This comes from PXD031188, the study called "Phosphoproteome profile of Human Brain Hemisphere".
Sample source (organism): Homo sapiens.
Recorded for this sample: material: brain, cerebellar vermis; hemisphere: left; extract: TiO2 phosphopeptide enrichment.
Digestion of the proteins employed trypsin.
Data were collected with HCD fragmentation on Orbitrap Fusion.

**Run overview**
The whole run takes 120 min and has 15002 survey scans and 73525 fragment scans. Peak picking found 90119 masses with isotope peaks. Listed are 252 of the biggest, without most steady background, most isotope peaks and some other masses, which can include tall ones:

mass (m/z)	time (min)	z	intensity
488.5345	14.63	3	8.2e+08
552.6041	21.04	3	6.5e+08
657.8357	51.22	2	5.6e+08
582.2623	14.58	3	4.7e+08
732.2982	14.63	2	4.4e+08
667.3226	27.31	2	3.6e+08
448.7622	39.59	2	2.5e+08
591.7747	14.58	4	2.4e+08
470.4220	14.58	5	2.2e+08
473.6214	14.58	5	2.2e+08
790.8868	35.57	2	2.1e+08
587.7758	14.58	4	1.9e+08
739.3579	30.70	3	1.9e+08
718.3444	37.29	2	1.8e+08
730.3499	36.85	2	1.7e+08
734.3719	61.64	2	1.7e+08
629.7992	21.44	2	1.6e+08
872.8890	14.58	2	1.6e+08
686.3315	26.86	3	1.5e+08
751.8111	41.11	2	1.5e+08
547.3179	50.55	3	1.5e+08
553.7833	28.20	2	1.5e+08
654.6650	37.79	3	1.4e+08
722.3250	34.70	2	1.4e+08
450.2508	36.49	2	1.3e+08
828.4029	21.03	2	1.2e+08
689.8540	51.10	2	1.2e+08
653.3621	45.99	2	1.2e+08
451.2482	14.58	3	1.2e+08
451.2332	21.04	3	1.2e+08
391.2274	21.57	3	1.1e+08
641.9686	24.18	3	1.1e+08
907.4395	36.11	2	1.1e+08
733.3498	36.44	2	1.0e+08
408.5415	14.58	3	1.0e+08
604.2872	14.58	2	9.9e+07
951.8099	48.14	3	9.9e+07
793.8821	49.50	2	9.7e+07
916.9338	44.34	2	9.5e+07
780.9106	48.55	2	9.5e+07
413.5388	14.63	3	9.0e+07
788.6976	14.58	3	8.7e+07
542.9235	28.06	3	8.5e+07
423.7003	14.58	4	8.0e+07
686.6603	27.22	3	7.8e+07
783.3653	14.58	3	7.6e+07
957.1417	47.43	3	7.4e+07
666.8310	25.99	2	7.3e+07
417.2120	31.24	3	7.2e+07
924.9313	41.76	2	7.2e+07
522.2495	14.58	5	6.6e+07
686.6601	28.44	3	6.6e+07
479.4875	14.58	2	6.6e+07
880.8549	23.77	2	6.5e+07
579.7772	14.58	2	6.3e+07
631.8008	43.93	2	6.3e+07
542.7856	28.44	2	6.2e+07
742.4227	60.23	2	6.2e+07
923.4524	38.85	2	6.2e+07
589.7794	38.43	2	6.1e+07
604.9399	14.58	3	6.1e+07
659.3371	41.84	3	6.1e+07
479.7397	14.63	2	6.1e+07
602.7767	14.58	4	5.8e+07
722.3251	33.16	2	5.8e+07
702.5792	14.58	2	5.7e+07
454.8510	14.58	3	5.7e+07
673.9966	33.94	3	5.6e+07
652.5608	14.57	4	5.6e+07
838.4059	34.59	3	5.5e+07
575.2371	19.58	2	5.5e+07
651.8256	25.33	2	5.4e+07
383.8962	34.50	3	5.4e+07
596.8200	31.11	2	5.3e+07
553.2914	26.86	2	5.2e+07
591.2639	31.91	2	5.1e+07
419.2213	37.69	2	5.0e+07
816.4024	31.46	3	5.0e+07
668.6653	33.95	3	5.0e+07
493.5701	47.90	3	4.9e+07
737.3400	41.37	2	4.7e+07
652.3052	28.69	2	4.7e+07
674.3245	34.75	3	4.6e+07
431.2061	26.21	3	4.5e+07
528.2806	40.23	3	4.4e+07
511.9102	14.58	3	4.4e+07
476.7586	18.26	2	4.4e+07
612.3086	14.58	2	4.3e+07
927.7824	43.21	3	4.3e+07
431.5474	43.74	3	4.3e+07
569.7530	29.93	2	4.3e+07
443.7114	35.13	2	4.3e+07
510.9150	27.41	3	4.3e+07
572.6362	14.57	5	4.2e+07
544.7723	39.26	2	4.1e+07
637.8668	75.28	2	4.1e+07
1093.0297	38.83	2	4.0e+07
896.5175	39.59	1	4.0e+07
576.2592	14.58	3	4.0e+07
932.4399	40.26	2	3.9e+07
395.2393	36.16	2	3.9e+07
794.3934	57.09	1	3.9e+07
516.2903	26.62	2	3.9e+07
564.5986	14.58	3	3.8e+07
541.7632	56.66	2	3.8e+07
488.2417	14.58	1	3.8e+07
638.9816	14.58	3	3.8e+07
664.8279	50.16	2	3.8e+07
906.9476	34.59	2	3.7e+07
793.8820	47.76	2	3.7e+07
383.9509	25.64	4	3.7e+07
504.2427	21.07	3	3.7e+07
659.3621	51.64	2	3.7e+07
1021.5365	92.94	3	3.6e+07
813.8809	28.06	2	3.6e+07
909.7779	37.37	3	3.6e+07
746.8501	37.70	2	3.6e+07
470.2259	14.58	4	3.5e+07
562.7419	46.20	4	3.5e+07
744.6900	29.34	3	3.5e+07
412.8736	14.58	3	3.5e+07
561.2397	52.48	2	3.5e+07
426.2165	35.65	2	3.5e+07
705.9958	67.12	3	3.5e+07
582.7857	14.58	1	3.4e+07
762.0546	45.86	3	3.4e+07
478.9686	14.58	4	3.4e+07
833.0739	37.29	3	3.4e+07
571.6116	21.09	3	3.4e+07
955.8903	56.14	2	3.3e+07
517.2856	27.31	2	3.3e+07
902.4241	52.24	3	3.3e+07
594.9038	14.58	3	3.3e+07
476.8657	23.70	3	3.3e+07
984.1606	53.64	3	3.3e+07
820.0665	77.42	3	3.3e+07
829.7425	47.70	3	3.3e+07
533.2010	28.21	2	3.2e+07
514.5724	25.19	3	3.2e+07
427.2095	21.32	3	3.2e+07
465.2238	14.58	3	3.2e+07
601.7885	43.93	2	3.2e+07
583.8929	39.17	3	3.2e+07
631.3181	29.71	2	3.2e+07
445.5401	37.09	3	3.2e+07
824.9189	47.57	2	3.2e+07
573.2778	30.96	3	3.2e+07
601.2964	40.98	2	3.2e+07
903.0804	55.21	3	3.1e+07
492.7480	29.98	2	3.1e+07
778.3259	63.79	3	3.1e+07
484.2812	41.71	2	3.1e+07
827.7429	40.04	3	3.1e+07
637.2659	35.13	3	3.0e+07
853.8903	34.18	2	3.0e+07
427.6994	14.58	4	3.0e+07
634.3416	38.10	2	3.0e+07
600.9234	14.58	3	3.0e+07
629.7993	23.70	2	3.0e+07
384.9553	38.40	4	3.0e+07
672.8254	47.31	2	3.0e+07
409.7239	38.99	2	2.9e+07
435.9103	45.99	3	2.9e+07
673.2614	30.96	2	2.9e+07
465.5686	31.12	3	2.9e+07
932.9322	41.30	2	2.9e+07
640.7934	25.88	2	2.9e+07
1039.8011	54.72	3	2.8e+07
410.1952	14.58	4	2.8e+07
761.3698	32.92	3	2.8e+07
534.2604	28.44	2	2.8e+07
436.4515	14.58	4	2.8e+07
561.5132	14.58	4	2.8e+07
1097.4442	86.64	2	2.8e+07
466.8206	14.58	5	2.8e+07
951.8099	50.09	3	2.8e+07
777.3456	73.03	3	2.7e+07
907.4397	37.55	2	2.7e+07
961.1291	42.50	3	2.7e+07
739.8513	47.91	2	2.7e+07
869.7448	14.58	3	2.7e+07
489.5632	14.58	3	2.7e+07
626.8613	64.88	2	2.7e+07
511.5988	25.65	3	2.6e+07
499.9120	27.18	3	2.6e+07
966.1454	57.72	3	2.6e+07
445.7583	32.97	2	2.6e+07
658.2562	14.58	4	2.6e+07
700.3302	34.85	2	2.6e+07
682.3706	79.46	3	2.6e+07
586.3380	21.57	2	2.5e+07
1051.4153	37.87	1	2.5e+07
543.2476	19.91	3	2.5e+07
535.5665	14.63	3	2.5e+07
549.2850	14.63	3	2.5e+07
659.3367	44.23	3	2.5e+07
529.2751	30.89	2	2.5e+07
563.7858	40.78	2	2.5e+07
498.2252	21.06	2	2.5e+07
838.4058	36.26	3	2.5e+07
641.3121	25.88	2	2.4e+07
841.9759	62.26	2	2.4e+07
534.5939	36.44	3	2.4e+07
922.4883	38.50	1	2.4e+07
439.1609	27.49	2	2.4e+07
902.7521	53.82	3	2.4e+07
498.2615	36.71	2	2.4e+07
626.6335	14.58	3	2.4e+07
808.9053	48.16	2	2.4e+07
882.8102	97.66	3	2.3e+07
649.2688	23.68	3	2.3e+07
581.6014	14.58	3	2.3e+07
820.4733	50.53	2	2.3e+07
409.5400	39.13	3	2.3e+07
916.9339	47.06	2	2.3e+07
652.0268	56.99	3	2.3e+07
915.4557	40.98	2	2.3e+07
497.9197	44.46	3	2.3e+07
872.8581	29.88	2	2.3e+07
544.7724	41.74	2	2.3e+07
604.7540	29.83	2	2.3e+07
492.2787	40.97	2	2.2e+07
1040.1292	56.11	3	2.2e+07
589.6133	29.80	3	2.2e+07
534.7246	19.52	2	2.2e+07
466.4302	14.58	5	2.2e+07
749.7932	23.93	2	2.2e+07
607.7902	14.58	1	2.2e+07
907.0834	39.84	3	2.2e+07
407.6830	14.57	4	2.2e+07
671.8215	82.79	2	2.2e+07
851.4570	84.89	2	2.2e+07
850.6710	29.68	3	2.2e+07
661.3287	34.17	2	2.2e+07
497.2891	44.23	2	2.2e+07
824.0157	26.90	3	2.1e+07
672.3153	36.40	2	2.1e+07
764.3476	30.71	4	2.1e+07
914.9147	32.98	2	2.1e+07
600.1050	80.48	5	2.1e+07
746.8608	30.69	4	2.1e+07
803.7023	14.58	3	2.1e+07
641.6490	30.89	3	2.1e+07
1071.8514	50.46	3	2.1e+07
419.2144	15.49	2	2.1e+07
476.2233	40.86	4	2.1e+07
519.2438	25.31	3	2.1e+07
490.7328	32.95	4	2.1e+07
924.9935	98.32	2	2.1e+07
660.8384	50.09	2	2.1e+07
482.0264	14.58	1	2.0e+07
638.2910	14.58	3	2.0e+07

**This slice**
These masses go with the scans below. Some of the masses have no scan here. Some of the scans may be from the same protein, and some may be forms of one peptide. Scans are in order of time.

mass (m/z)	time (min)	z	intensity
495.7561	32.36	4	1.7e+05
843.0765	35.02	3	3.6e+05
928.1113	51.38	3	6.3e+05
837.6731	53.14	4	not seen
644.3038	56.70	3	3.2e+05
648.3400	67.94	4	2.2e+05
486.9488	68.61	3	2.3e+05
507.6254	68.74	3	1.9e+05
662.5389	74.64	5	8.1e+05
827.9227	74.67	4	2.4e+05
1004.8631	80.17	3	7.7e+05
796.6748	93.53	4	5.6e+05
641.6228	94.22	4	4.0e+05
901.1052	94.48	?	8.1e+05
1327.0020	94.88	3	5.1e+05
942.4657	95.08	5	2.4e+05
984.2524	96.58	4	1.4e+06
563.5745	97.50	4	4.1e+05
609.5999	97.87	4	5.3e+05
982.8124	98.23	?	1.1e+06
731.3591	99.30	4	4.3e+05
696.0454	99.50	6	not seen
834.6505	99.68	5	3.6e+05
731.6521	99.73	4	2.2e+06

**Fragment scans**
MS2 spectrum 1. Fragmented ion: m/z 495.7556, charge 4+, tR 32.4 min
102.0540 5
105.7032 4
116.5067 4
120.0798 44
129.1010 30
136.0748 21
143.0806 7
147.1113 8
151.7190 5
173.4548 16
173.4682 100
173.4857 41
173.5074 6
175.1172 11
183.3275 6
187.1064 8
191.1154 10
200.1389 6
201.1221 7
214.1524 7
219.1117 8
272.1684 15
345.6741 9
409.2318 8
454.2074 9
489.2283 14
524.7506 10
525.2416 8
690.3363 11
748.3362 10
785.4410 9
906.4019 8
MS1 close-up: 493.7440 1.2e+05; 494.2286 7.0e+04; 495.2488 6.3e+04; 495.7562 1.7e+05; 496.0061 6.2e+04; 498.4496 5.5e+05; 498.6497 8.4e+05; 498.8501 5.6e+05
Peptide: ATAKATVAAFAASEGHSHPR (confidence 0.90)
Source protein: Protein lin-7 homolog A (LIN7A, O14910) (or a close relative)
Fragment ions: immonium E 102.05, immonium F 120.08, y1+ 175.12, y2+ 272.17, y6++ 345.67, y3+ 409.23, y9++ 489.23, y10++ 524.75, y6+ 690.34, b9+ 785.44, y8+ 906.40

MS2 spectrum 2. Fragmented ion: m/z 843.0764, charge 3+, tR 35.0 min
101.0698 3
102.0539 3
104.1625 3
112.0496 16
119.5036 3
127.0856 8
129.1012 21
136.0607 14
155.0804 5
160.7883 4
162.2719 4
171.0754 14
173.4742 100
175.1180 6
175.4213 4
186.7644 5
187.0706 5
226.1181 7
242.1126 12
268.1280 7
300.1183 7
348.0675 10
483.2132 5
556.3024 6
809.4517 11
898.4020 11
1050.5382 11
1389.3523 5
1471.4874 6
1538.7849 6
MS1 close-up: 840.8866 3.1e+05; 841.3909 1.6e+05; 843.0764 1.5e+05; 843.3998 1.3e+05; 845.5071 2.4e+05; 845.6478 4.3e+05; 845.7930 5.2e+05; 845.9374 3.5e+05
Peptide: unassigned

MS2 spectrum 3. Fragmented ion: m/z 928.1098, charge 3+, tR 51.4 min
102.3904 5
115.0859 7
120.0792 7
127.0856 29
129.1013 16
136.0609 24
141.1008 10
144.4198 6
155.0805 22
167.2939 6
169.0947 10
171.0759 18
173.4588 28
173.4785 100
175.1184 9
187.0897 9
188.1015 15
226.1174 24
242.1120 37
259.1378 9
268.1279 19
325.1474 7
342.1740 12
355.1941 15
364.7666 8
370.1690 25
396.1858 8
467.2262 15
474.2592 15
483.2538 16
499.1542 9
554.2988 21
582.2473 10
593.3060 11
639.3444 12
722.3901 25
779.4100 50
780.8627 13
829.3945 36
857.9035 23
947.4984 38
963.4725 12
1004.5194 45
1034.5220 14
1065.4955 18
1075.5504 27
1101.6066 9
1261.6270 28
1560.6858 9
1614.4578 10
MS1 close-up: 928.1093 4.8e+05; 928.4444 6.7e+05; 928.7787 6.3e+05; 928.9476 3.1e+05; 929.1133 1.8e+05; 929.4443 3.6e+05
Peptide: unassigned

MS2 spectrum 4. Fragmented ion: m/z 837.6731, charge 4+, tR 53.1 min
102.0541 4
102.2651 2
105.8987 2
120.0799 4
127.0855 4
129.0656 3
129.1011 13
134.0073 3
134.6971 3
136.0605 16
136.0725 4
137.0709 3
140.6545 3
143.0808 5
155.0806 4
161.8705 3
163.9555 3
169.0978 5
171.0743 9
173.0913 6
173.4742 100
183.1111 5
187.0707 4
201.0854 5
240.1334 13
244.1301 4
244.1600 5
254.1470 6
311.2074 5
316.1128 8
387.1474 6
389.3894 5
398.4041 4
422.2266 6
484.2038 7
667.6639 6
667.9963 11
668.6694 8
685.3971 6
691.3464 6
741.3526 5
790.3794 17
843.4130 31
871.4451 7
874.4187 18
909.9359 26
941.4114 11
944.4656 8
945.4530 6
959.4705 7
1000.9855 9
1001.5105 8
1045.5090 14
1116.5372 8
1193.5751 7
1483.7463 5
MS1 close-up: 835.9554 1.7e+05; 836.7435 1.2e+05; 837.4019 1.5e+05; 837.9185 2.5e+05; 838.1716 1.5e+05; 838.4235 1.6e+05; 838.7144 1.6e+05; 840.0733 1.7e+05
Peptide: AEDAPAKEEPKQADVPAAVTAAAATTPAAEDAAAK (confidence 0.90)
Source protein: Neuromodulin (GAP43, P17677)
Fragment ions: immonium E 102.05, y1-H2O+ 129.10, a2+ 173.09, b2+ 201.09, internal-APA 240.13, b3+ 316.11, b4+ 387.15, b5+ 484.20, b15++ 790.38, y9+ 843.41, b17++ 874.42, b18++ 909.94, b9+ 941.41, y10+ 944.47, b19++ 959.47, b20-H2O++ 1000.99, y11+ 1045.51, y12+ 1116.54, b25-H2O++ 1193.58

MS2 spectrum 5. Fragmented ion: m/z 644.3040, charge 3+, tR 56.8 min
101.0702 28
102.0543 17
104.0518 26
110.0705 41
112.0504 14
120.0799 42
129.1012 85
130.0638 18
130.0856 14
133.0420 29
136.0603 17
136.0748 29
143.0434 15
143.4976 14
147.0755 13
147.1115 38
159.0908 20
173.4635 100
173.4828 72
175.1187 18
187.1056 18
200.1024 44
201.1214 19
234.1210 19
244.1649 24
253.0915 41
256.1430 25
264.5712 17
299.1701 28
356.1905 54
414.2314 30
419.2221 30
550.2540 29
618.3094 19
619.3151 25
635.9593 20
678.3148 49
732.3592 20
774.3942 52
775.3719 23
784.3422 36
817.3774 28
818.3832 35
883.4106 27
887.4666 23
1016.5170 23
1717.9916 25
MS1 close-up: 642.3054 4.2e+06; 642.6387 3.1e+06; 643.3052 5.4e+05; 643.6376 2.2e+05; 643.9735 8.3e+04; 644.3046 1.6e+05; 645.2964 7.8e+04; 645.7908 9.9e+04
Peptide: HDPSLQPWSVSYDGGSAK (confidence 0.90)
Source protein: Carbonic anhydrase 3 (CA3, P07451)
Fragment ions: immonium Q 101.07, immonium H 110.07, y1-H2O+ 129.10, y1-NH3+ 130.09, immonium Y 136.07, y1+ 147.11, immonium W 159.09, y2-NH3+ 201.12, b2+ 253.09, y5+ 419.22, b5+ 550.25, b6+ 678.31, b7+ 775.37, y8+ 784.34, y9+ 883.41

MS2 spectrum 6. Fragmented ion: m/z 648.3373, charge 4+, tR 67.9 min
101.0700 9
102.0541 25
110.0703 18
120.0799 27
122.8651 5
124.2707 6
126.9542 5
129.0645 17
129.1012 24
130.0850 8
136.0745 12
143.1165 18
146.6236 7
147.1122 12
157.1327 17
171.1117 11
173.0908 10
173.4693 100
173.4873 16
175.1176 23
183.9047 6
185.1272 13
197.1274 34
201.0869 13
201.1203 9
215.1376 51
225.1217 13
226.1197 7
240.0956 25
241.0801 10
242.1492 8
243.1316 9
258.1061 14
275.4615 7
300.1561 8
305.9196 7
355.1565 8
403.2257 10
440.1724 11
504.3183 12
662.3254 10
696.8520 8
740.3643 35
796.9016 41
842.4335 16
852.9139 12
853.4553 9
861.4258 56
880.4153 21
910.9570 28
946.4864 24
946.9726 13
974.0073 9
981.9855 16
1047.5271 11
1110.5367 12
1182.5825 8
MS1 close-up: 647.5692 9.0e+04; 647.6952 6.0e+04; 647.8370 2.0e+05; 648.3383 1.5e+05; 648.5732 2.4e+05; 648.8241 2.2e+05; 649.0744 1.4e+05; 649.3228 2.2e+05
Peptide: EIKQEAAVELSQLRDPQHDLDR (confidence 0.99)
Source protein: Putative cytochrome b-c1 complex subunit Rieske-like protein 1 (UQCRFS1P1, P0C7P4)
Fragment ions: immonium Q 101.07, a1+ 102.05, immonium H 110.07, internal-AV-CO 143.12, internal-AV 171.11, internal-EA-CO 173.09, y1+ 175.12, internal-EA 201.09, internal-LS 201.12, a2+ 215.14, b2-H2O+ 225.12, internal-QE-H2O 240.10, internal-QL 242.15, b2+ 243.13, internal-QE 258.11, y3+ 403.23, y11++ 696.85, y12++ 740.36, y13++ 796.90, y14-NH3++ 852.91, y14++ 861.43, y7+ 880.42, y15++ 910.96, y16++ 946.49, y17++ 981.99, y19++ 1110.54

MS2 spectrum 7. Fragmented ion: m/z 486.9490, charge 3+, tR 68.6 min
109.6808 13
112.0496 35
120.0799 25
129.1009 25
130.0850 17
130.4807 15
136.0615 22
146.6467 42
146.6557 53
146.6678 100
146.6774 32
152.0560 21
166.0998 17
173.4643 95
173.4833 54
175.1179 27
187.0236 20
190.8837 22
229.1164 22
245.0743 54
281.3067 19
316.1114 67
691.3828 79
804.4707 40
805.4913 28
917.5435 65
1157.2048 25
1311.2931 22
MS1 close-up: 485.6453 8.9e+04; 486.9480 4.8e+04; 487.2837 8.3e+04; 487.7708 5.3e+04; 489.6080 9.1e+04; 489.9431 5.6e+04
Peptide: IDEAILITWTKR (confidence 0.90)
Source protein: Hexokinase-1 (HK1, P19367)
Fragment ions: y1+ 175.12, b2+ 229.12, internal-DEA 316.11, y5+ 691.38, y6+ 804.47, y7+ 917.54

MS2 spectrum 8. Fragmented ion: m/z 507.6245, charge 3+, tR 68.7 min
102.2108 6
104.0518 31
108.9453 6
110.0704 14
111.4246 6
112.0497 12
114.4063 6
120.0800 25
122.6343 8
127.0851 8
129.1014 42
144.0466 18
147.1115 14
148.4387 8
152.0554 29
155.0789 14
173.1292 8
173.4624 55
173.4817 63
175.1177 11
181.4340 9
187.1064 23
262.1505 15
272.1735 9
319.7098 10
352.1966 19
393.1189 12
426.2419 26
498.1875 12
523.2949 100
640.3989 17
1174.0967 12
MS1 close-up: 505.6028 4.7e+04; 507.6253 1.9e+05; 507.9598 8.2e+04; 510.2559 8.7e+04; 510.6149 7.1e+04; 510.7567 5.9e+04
Peptide: DAKLVLLNMPGPPR (confidence 0.90)
Source protein: Solute carrier family 12 member 5 (SLC12A5, Q9H2X9)
Fragment ions: immonium M 104.05, y1+ 175.12, y5++ 262.15, y2+ 272.17, y3-NH3+ 352.20, y4+ 426.24, y5+ 523.29, b6+ 640.40

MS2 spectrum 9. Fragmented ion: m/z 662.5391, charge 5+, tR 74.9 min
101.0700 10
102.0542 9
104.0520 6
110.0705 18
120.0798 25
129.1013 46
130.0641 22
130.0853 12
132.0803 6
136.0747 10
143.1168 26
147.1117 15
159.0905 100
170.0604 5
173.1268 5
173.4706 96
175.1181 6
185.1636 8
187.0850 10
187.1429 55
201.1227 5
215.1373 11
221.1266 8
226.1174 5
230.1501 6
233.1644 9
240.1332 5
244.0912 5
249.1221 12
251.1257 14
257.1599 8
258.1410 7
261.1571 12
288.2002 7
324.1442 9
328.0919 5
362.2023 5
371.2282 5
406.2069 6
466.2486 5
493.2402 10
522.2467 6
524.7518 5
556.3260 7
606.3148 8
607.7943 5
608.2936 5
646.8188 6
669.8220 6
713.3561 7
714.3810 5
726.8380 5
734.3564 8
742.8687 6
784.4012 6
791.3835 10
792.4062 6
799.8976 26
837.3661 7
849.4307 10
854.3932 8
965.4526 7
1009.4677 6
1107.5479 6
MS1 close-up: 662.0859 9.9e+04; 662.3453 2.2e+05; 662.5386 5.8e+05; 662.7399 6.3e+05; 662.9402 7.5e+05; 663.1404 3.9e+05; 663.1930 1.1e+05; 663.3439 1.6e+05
Peptide: GIWHNDNKTFLVWVNEEDHLRVISMQK (confidence 0.90)
Source protein: Creatine kinase B-type (CKB, P12277)
Fragment ions: immonium Q 101.07, immonium E 102.05, immonium M 104.05, immonium H 110.07, immonium F 120.08, y1-H2O+ 129.10, y1-NH3+ 130.09, a2+ 143.12, y1+ 147.11, immonium W 159.09, y2-H2O+ 257.16, y2-NH3+ 258.14, internal-TFL 362.20, y3+ 406.21, y4+ 493.24, b9-H2O++ 524.75, y9++ 556.33, y5+ 606.31, b5+ 608.29, b12++ 713.36, y12-NH3++ 734.36, y12++ 742.87, y13-NH3++ 791.38, y13++ 799.90, b7+ 837.37, y14++ 849.43, b8+ 965.45

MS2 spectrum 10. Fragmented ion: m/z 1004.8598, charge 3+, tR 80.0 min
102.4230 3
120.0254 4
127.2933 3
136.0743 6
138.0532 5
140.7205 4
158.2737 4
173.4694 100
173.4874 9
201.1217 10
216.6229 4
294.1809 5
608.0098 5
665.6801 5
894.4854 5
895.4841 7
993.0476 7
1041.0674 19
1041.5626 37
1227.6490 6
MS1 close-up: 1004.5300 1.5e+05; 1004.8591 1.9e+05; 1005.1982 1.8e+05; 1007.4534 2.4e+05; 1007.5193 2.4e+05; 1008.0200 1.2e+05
Peptide: SLLSSAENEPPVPLVSNWRPPQPINNR isolated at M+1 (confidence 0.15); SLLSSAEN(+0.98)EPPVPLVSNWRPPQPINNR (confidence 0.10); SLLSSAENEPPVPLVSNWRPPQPINN(+0.98)R (confidence 0.05); GRTVTVWELISSEYFTAEQRQELLR isolated at M+1 (confidence 0.05); anything else (confidence 0.65)
Source protein: Carbonic anhydrase 3 (CA3, P07451), if the peptide is right
Fragment ions for the first candidate: b2+ 201.12, y15++ 894.49, y18++ 1041.07, y18++ isotope 1041.56

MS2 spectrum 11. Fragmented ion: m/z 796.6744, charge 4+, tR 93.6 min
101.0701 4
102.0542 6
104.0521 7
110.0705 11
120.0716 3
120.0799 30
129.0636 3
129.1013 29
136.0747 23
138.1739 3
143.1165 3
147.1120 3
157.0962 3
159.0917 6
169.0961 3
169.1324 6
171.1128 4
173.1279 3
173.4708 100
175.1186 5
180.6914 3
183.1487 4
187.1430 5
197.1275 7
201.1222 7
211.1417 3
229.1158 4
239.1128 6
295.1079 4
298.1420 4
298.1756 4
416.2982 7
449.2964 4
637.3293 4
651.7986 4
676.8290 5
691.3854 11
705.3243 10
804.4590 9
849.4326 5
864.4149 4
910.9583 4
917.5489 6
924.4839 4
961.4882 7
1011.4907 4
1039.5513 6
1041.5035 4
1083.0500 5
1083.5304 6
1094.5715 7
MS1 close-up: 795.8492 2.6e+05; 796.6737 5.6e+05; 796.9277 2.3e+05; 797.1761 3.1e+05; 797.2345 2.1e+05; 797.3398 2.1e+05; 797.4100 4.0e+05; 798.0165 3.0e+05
Peptide: LPVGFTFSFPC(+57.02)QQSKIDEAILITWTKR isolated at M+1 (confidence 0.60); anything else (confidence 0.40)
Source protein: Hexokinase-1 (HK1, P19367), if the peptide is right
Fragment ions: immonium Q 101.07, immonium E 102.05, immonium F 120.08, immonium W 159.09, y1+ 175.12, a2+ 183.15, b2+ 211.14, y5+ 691.39, y6+ 804.46, b8+ 849.43, b16-NH3++ 910.96, y7+ 917.55, b18++ 1041.50

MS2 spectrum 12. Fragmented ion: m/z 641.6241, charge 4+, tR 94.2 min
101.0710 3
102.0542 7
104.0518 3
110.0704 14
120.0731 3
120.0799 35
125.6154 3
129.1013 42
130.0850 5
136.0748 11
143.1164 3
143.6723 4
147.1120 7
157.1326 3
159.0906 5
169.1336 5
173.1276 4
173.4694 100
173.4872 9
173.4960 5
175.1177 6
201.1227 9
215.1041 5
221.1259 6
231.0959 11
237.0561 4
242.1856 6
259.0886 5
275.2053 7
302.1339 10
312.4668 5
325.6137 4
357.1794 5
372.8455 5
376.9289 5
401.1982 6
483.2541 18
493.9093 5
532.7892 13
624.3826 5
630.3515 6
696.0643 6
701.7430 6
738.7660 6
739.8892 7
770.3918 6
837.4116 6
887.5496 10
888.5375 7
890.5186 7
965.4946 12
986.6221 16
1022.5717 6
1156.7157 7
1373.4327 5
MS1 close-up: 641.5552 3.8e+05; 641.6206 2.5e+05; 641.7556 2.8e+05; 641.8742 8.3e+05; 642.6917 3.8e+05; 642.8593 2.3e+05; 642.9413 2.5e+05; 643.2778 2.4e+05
Peptide: TKVHAELADVLTEAVVDSILAIKK (confidence 0.90)
Source protein: T-complex protein 1 subunit zeta (CCT6A, P40227)
Fragment ions: immonium E 102.05, immonium H 110.07, y1-H2O+ 129.10, y1-NH3+ 130.09, y1+ 147.11, y2+ 275.21, internal-TEA 302.13, internal-TEAV 401.20, b9++ 483.25, b10++ 532.79, b14++ 739.89, y8+ 887.55, b9+ 965.49, y9+ 986.62, y11+ 1156.72

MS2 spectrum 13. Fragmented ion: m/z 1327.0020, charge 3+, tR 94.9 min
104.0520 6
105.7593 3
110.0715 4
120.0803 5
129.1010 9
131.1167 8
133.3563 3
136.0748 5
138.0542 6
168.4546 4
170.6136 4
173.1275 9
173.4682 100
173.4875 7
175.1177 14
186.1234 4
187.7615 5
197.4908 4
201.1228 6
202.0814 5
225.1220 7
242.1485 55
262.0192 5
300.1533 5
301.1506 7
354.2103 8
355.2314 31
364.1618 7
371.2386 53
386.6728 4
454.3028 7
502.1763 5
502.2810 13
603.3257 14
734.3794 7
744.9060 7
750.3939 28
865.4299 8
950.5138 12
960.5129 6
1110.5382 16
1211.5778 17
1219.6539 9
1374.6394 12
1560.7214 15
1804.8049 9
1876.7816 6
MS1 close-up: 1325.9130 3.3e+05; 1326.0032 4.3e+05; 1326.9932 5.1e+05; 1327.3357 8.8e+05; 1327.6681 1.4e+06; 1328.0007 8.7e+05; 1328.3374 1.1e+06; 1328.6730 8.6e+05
Peptide: IQLVTSTPHELSISISNVALADEGEYTC(+57.02)SIFTMPVR (confidence 0.90)
Source protein: Cell adhesion molecule 3 (CADM3, Q8N126)
Fragment ions: immonium M 104.05, immonium H 110.07, immonium F 120.08, immonium Y 136.07, internal-VT-CO 173.13, y1+ 175.12, y3++ 186.12, internal-VT 201.12, internal-SN 202.08, b2-NH3+ 225.12, b2+ 242.15, internal-LAD 300.15, internal-SNV 301.15, y3-NH3+ 354.21, b3+ 355.23, internal-PHE 364.16, y3+ 371.24, b4+ 454.30, y4+ 502.28, y5+ 603.33, b14-H2O++ 744.91, y6+ 750.39, y8+ 950.51, b18++ 960.51, y9+ 1110.54, y10+ 1211.58, b11+ 1219.65, y11+ 1374.64, y13+ 1560.72, y15+ 1804.80

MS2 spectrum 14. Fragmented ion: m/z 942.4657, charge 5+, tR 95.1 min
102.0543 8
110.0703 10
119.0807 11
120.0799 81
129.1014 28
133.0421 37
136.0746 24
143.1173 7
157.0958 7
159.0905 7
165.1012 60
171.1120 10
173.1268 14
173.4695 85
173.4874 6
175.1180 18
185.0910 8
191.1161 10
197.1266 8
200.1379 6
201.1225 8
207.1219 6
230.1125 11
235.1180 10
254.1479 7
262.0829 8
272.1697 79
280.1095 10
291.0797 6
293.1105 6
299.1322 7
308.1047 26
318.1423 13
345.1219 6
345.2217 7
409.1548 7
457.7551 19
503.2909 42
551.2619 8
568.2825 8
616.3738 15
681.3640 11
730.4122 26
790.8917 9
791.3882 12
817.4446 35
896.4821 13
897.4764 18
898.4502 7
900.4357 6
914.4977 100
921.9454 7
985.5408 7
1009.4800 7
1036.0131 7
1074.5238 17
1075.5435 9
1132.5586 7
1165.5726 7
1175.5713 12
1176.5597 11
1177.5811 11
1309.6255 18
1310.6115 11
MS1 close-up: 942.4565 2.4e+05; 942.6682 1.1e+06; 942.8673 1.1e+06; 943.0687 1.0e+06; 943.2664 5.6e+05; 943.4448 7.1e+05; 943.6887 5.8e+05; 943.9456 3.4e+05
Peptide: FC(+57.02)TGLTQIETLFKSKDYEFMWNPHLGYILTC(+57.02)PSNLGTGLR (confidence 0.90)
Source protein: Creatine kinase B-type (CKB, P12277)
Fragment ions: immonium E 102.05, immonium H 110.07, immonium F 120.08, immonium C(cam) 133.04, immonium Y 136.07, internal-GL-CO 143.12, internal-PS-CO 157.10, immonium W 159.09, internal-GL 171.11, y1+ 175.12, internal-PS 185.09, internal-PH-CO 207.12, internal-TQ 230.11, internal-PH 235.12, internal-C(+57.02)T 262.08, a2+ 280.11, internal-YE 293.11, internal-PSN 299.13, b2+ 308.10, internal-C(+57.02)PS 345.12, y3+ 345.22, b3+ 409.15, y9++ 457.76, y5+ 503.29, internal-PHLGY 568.28, y6+ 616.37, internal-PHLGYI 681.36, y7+ 730.41, y8+ 817.44, y9-H2O+ 896.48, y9-NH3+ 897.48, y9+ 914.50, y10+ 1074.52, y11+ 1175.57

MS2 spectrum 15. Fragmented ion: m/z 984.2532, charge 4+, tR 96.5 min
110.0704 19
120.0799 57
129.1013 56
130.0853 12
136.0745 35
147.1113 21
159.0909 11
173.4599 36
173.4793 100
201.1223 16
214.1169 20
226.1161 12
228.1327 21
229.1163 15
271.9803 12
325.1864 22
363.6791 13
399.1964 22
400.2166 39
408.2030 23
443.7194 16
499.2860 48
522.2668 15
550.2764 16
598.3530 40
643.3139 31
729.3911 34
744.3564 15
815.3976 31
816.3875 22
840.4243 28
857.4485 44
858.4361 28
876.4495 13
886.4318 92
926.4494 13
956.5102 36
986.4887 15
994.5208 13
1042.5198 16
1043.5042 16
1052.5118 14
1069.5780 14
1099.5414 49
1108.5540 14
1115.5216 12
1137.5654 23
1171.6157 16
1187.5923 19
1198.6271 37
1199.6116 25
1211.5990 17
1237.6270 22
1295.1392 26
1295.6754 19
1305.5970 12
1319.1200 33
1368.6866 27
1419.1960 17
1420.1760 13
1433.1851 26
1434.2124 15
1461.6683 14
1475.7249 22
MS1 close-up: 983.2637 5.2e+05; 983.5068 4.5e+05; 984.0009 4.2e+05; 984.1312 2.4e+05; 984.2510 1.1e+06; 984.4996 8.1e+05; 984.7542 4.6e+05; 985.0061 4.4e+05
Peptide: RGTGGVDTAAVGGVFDVSNADRLGFSEVELVQ(-17.03)MVVDGVK (confidence 0.30); anything else (confidence 0.70)
Source protein: Creatine kinase B-type (CKB, P12277), if the peptide is right
Fragment ions: immonium F 120.08, y1-H2O+ 129.10, y1-NH3+ 130.09, y1+ 147.11, internal-EV-CO 201.12, internal-GGV 214.12, internal-AVG 228.13, internal-EV 229.12, b8-H2O++ 363.68, b9-H2O++ 399.20, y4-H2O+ 400.22, b9++ 408.20, b10++ 443.72, y5-H2O+ 499.29, b13++ 550.28, y6-H2O+ 598.35, b7+ 643.31, y7-H2O+ 729.39, b8+ 744.36, b9+ 815.40, y8-H2O+ 840.42, y8+ 858.44, b10+ 886.43, y18++ 994.52, b12+ 1042.52, b22-NH3++ 1043.50, b13+ 1099.54, b23++ 1108.55, b14+ 1198.63, y11+ 1199.61, y23++ 1237.63, y24++ 1295.14, y25++ 1368.69

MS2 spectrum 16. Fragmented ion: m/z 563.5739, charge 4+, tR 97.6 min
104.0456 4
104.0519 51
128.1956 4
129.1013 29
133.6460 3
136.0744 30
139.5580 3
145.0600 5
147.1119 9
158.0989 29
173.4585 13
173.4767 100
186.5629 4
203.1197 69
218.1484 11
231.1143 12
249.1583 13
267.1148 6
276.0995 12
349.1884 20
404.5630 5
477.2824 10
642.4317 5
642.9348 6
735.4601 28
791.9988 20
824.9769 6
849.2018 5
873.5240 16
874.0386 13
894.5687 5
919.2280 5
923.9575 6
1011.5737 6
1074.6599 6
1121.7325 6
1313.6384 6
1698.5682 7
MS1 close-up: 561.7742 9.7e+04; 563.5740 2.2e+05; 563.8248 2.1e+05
Peptide: MVSGMYLGELVRLILVKMAK (confidence 0.90)
Source protein: Hexokinase-1 (HK1, P19367)
Fragment ions: immonium M 104.05, y1-H2O+ 129.10, immonium Y 136.07, internal-SG 145.06, y1+ 147.11, a2+ 203.12, y2+ 218.15, b2+ 231.11, internal-SGM 276.10, y3+ 349.19, y4+ 477.28, y11++ 642.43, y11++ isotope 642.93, y13++ 735.46, y14++ 792.00

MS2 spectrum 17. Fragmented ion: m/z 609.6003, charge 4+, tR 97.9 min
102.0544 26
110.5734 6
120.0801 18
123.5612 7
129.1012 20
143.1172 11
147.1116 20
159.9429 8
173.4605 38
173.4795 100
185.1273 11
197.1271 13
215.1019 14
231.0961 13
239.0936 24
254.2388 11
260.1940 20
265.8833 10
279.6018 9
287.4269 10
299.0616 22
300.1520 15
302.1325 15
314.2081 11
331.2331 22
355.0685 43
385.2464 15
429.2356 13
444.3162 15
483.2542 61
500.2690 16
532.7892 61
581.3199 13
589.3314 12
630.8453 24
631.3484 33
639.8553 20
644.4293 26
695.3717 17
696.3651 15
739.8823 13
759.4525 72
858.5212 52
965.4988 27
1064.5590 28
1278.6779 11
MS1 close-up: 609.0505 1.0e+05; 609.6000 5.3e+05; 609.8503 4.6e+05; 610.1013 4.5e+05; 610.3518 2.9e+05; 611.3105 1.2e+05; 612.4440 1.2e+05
Against scan 12, this peptide measures about 128.10 Da lighter. Recurring here: that scan's b9+, b9++, b10++, b14++ and y1+. Shifted by that mass: scan 12's y8+ to 759.45 (y7+ here), y9+ to 858.52 (y8+ here).
Peptide: TKVHAELADVLTEAVVDSILAIK (confidence 0.99)
Source protein: T-complex protein 1 subunit zeta (CCT6A, P40227)
Fragment ions: immonium E 102.05, y1-H2O+ 129.10, y1+ 147.11, internal-LA 185.13, internal-DV 215.10, internal-TE 231.10, y2+ 260.19, internal-LAD 300.15, internal-TEA 302.13, y3-NH3+ 314.21, y3+ 331.23, y4+ 444.32, b9++ 483.25, b10++ 532.79, b11++ 589.33, b12-H2O++ 630.85, b12-NH3++ 631.35, b12++ 639.86, y6+ 644.43, b13-H2O++ 695.37, b14++ 739.88, y7+ 759.45, y8+ 858.52, b9+ 965.50, b10+ 1064.56, b12+ 1278.68

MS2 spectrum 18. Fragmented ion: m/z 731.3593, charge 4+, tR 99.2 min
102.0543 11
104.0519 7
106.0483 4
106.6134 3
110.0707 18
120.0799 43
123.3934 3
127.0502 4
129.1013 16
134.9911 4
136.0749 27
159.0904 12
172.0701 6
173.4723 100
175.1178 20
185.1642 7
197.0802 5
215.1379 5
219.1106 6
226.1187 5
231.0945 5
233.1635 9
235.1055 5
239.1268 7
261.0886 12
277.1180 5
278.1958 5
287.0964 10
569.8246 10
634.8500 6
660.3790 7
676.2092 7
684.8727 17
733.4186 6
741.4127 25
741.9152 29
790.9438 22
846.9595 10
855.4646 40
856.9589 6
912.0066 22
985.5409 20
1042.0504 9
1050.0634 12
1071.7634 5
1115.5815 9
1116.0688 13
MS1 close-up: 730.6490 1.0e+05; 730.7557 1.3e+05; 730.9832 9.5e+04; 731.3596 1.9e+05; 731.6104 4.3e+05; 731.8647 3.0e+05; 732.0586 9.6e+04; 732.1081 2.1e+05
Peptide: NGDENYMEFLEVLTEHLDRVMLVR (confidence 0.99)
Source protein: Solute carrier family 12 member 5 (SLC12A5, Q9H2X9)
Fragment ions: immonium E 102.05, immonium M 104.05, immonium H 110.07, immonium F 120.08, immonium Y 136.07, b2+ 172.07, y1+ 175.12, internal-LT 215.14, internal-TE 231.09, internal-ME 261.09, internal-EF 277.12, b3+ 287.10, y9++ 569.82, b6-NH3+ 676.21, y11++ 684.87, y12++ 741.41, y12++ isotope 741.92, y13++ 790.94, y14-NH3++ 846.96, y14++ 855.46, y15++ 912.01, y16++ 985.54, y17++ 1050.06, y18++ 1115.58

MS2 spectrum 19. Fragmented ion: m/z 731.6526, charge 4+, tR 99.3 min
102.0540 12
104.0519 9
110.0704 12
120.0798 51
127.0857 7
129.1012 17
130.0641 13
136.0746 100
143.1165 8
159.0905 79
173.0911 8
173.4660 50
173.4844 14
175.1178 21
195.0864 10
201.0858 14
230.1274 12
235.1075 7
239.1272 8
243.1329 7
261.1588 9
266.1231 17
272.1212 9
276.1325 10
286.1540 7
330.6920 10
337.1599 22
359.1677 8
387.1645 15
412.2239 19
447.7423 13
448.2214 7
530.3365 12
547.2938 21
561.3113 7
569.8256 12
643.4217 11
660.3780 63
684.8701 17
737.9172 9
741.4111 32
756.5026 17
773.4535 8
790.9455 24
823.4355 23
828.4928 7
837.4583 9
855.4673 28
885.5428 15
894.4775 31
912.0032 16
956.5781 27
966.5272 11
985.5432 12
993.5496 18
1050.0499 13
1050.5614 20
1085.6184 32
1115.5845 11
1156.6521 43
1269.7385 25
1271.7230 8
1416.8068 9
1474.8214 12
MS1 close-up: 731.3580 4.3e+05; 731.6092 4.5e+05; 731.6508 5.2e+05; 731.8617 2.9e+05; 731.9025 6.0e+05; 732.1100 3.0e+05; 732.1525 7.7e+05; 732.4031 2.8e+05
Peptide: GHAAPILYAVWAEAGFLAEAELLNLRK (confidence 0.99)
Source protein: Transketolase (TKT, P29401)
Fragment ions: immonium E 102.05, immonium H 110.07, immonium F 120.08, y1-H2O+ 129.10, immonium Y 136.07, immonium W 159.09, internal-AE-CO 173.09, b2+ 195.09, internal-AE 201.09, internal-YA 235.11, internal-EL 243.13, internal-FL 261.16, b3+ 266.12, internal-AEA 272.12, internal-AGF 276.13, internal-VW 286.15, b7++ 330.69, b4+ 337.16, internal-WAE 387.16, b8++ 412.22, b9++ 447.74, y4+ 530.34, b6+ 547.29, y10-H2O++ 569.83, y5+ 643.42, b7+ 660.38, y6+ 756.50, b8+ 823.44, y15++ 837.46, y7+ 885.54, b9+ 894.48, y8+ 956.58, b10+ 993.55, y9+ 1085.62, y10+ 1156.65, y11+ 1269.74, y12+ 1416.81

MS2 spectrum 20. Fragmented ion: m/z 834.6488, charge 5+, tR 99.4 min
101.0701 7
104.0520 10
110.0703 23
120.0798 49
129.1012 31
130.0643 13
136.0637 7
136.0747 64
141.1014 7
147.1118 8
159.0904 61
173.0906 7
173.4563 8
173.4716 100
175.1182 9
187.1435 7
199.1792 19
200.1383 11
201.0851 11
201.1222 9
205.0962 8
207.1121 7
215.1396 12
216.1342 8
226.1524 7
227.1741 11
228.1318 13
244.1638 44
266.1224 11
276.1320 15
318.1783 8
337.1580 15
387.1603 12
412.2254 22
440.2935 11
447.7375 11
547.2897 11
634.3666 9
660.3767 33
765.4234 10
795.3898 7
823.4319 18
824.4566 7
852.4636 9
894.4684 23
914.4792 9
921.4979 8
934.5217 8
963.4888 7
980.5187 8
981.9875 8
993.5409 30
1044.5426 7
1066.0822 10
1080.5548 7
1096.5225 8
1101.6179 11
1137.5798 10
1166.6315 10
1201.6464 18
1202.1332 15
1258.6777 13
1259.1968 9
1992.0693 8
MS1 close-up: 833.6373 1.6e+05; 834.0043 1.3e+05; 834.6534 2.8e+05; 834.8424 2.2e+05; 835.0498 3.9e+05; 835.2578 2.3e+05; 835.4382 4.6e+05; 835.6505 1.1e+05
Compared with scan 19, the neutral mass is about 1245.63 Da heavier. Recurring here: scan 19's b4+, b6+, b7+, b8+, b8++, b9+, b9++ and b10+.
Peptide: GHAAPILYAVWAEAGFLAEAELLNLRKISSDLDGHPVPK (confidence 0.90)
Source protein: Transketolase (TKT, P29401)
Fragment ions: immonium H 110.07, immonium F 120.08, y1-H2O+ 129.10, immonium Y 136.07, y1+ 147.11, immonium W 159.09, internal-AE-CO 173.09, internal-IL-CO 199.18, internal-LN-CO 200.14, internal-AE 201.09, internal-IS 201.12, internal-GF 205.10, y2-H2O+ 226.15, internal-IL 227.17, internal-LN 228.13, y2+ 244.16, b3+ 266.12, internal-AGF 276.13, internal-GFL 318.18, b4+ 337.16, internal-WAE 387.16, b8++ 412.23, y4+ 440.29, b9++ 447.74, b6+ 547.29, y6+ 634.37, b7+ 660.38, b8+ 823.43, b9+ 894.47, b10+ 993.54, y19++ 1066.08, y20++ 1101.62, y22++ 1201.65

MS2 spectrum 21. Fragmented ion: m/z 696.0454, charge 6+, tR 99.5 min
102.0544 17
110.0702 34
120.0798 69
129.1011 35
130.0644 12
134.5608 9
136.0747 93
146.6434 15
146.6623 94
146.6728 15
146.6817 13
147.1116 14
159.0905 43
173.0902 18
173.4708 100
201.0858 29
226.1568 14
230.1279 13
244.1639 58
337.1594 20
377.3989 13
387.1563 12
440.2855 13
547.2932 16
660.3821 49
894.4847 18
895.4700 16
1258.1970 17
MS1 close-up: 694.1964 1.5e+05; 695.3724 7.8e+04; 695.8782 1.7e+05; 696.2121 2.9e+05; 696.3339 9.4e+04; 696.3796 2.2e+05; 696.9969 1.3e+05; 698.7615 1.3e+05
Peptide: GHAAPILYAVWAEAGFLAEAELLNLRKISSDLDGHPVPK isolated at M+2 (confidence 0.60); anything else (confidence 0.40)
Source protein: Transketolase (TKT, P29401), if the peptide is right
Fragment ions: immonium E 102.05, immonium H 110.07, immonium F 120.08, y1-H2O+ 129.10, immonium Y 136.07, y1+ 147.11, immonium W 159.09, internal-AE-CO 173.09, internal-AE 201.09, y2+ 244.16, b4+ 337.16, y4+ 440.29, b6+ 547.29, b7+ 660.38, b9+ 894.48, y23++ 1258.20

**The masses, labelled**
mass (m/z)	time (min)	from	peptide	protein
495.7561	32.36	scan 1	ATAKATVAAFAASEGHSHPR	LIN7A (or a close relative)
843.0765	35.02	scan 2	no label	-
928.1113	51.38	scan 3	no label	-
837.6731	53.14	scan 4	AEDAPAKEEPKQADVPAAVTAAAATTPAAEDAAAK	GAP43
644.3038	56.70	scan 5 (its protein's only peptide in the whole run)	HDPSLQPWSVSYDGGSAK	CA3 (rests on one peptide)
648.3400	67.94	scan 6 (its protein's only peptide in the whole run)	EIKQEAAVELSQLRDPQHDLDR	UQCRFS1P1 (rests on one peptide)
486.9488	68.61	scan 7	IDEAILITWTKR	HK1
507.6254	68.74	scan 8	DAKLVLLNMPGPPR	SLC12A5
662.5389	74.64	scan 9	GIWHNDNKTFLVWVNEEDHLRVISMQK	CKB
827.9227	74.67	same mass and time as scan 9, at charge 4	GIWHNDNKTFLVWVNEEDHLRVISMQK	CKB
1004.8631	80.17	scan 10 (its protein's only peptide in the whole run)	SLLSSAENEPPVPLVSNWRPPQPINNR isolated at M+1 (only a guess)	CA3, if the peptide is right (rests on one peptide)
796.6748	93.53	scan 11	LPVGFTFSFPC(+57.02)QQSKIDEAILITWTKR isolated at M+1 (uncertain)	HK1, if the peptide is right
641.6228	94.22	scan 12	TKVHAELADVLTEAVVDSILAIKK	CCT6A
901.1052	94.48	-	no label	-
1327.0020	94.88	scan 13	IQLVTSTPHELSISISNVALADEGEYTC(+57.02)SIFTMPVR	CADM3
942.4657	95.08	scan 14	FC(+57.02)TGLTQIETLFKSKDYEFMWNPHLGYILTC(+57.02)PSNLGTGLR	CKB
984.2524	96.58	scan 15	RGTGGVDTAAVGGVFDVSNADRLGFSEVELVQ(-17.03)MVVDGVK (only a guess)	CKB, if the peptide is right
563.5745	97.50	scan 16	MVSGMYLGELVRLILVKMAK	HK1
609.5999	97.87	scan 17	TKVHAELADVLTEAVVDSILAIK	CCT6A
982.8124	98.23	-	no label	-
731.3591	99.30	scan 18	NGDENYMEFLEVLTEHLDRVMLVR	SLC12A5
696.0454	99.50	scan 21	GHAAPILYAVWAEAGFLAEAELLNLRKISSDLDGHPVPK isolated at M+2 (uncertain)	TKT, if the peptide is right
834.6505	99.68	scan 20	GHAAPILYAVWAEAGFLAEAELLNLRKISSDLDGHPVPK	TKT
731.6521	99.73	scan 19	GHAAPILYAVWAEAGFLAEAELLNLRK	TKT

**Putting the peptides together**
- Scans 7 and 16: 2 peptides of Hexokinase-1 (HK1, P19367). These scans cover residues 163-174 and 296-315 of its 917 residues. Scan 11 may belong here too.
- Scans 8 and 18: 2 peptides of Solute carrier family 12 member 5 (SLC12A5, Q9H2X9). These scans cover residues 1089-1102 and 1105-1128 of its 1139 residues.
- Scans 9 and 14: 2 peptides of Creatine kinase B-type (CKB, P12277). These scans cover residues 216-242 and 253-292 of its 381 residues. Scan 15 may belong here too.
- Scans 12 and 17: 2 peptides of T-complex protein 1 subunit zeta (CCT6A, P40227). These scans cover residues 158-181 of its 531 residues.
- Scans 19 and 20: 2 peptides of Transketolase (TKT, P29401). These scans cover residues 76-114 of its 623 residues. Scan 21 may belong here too.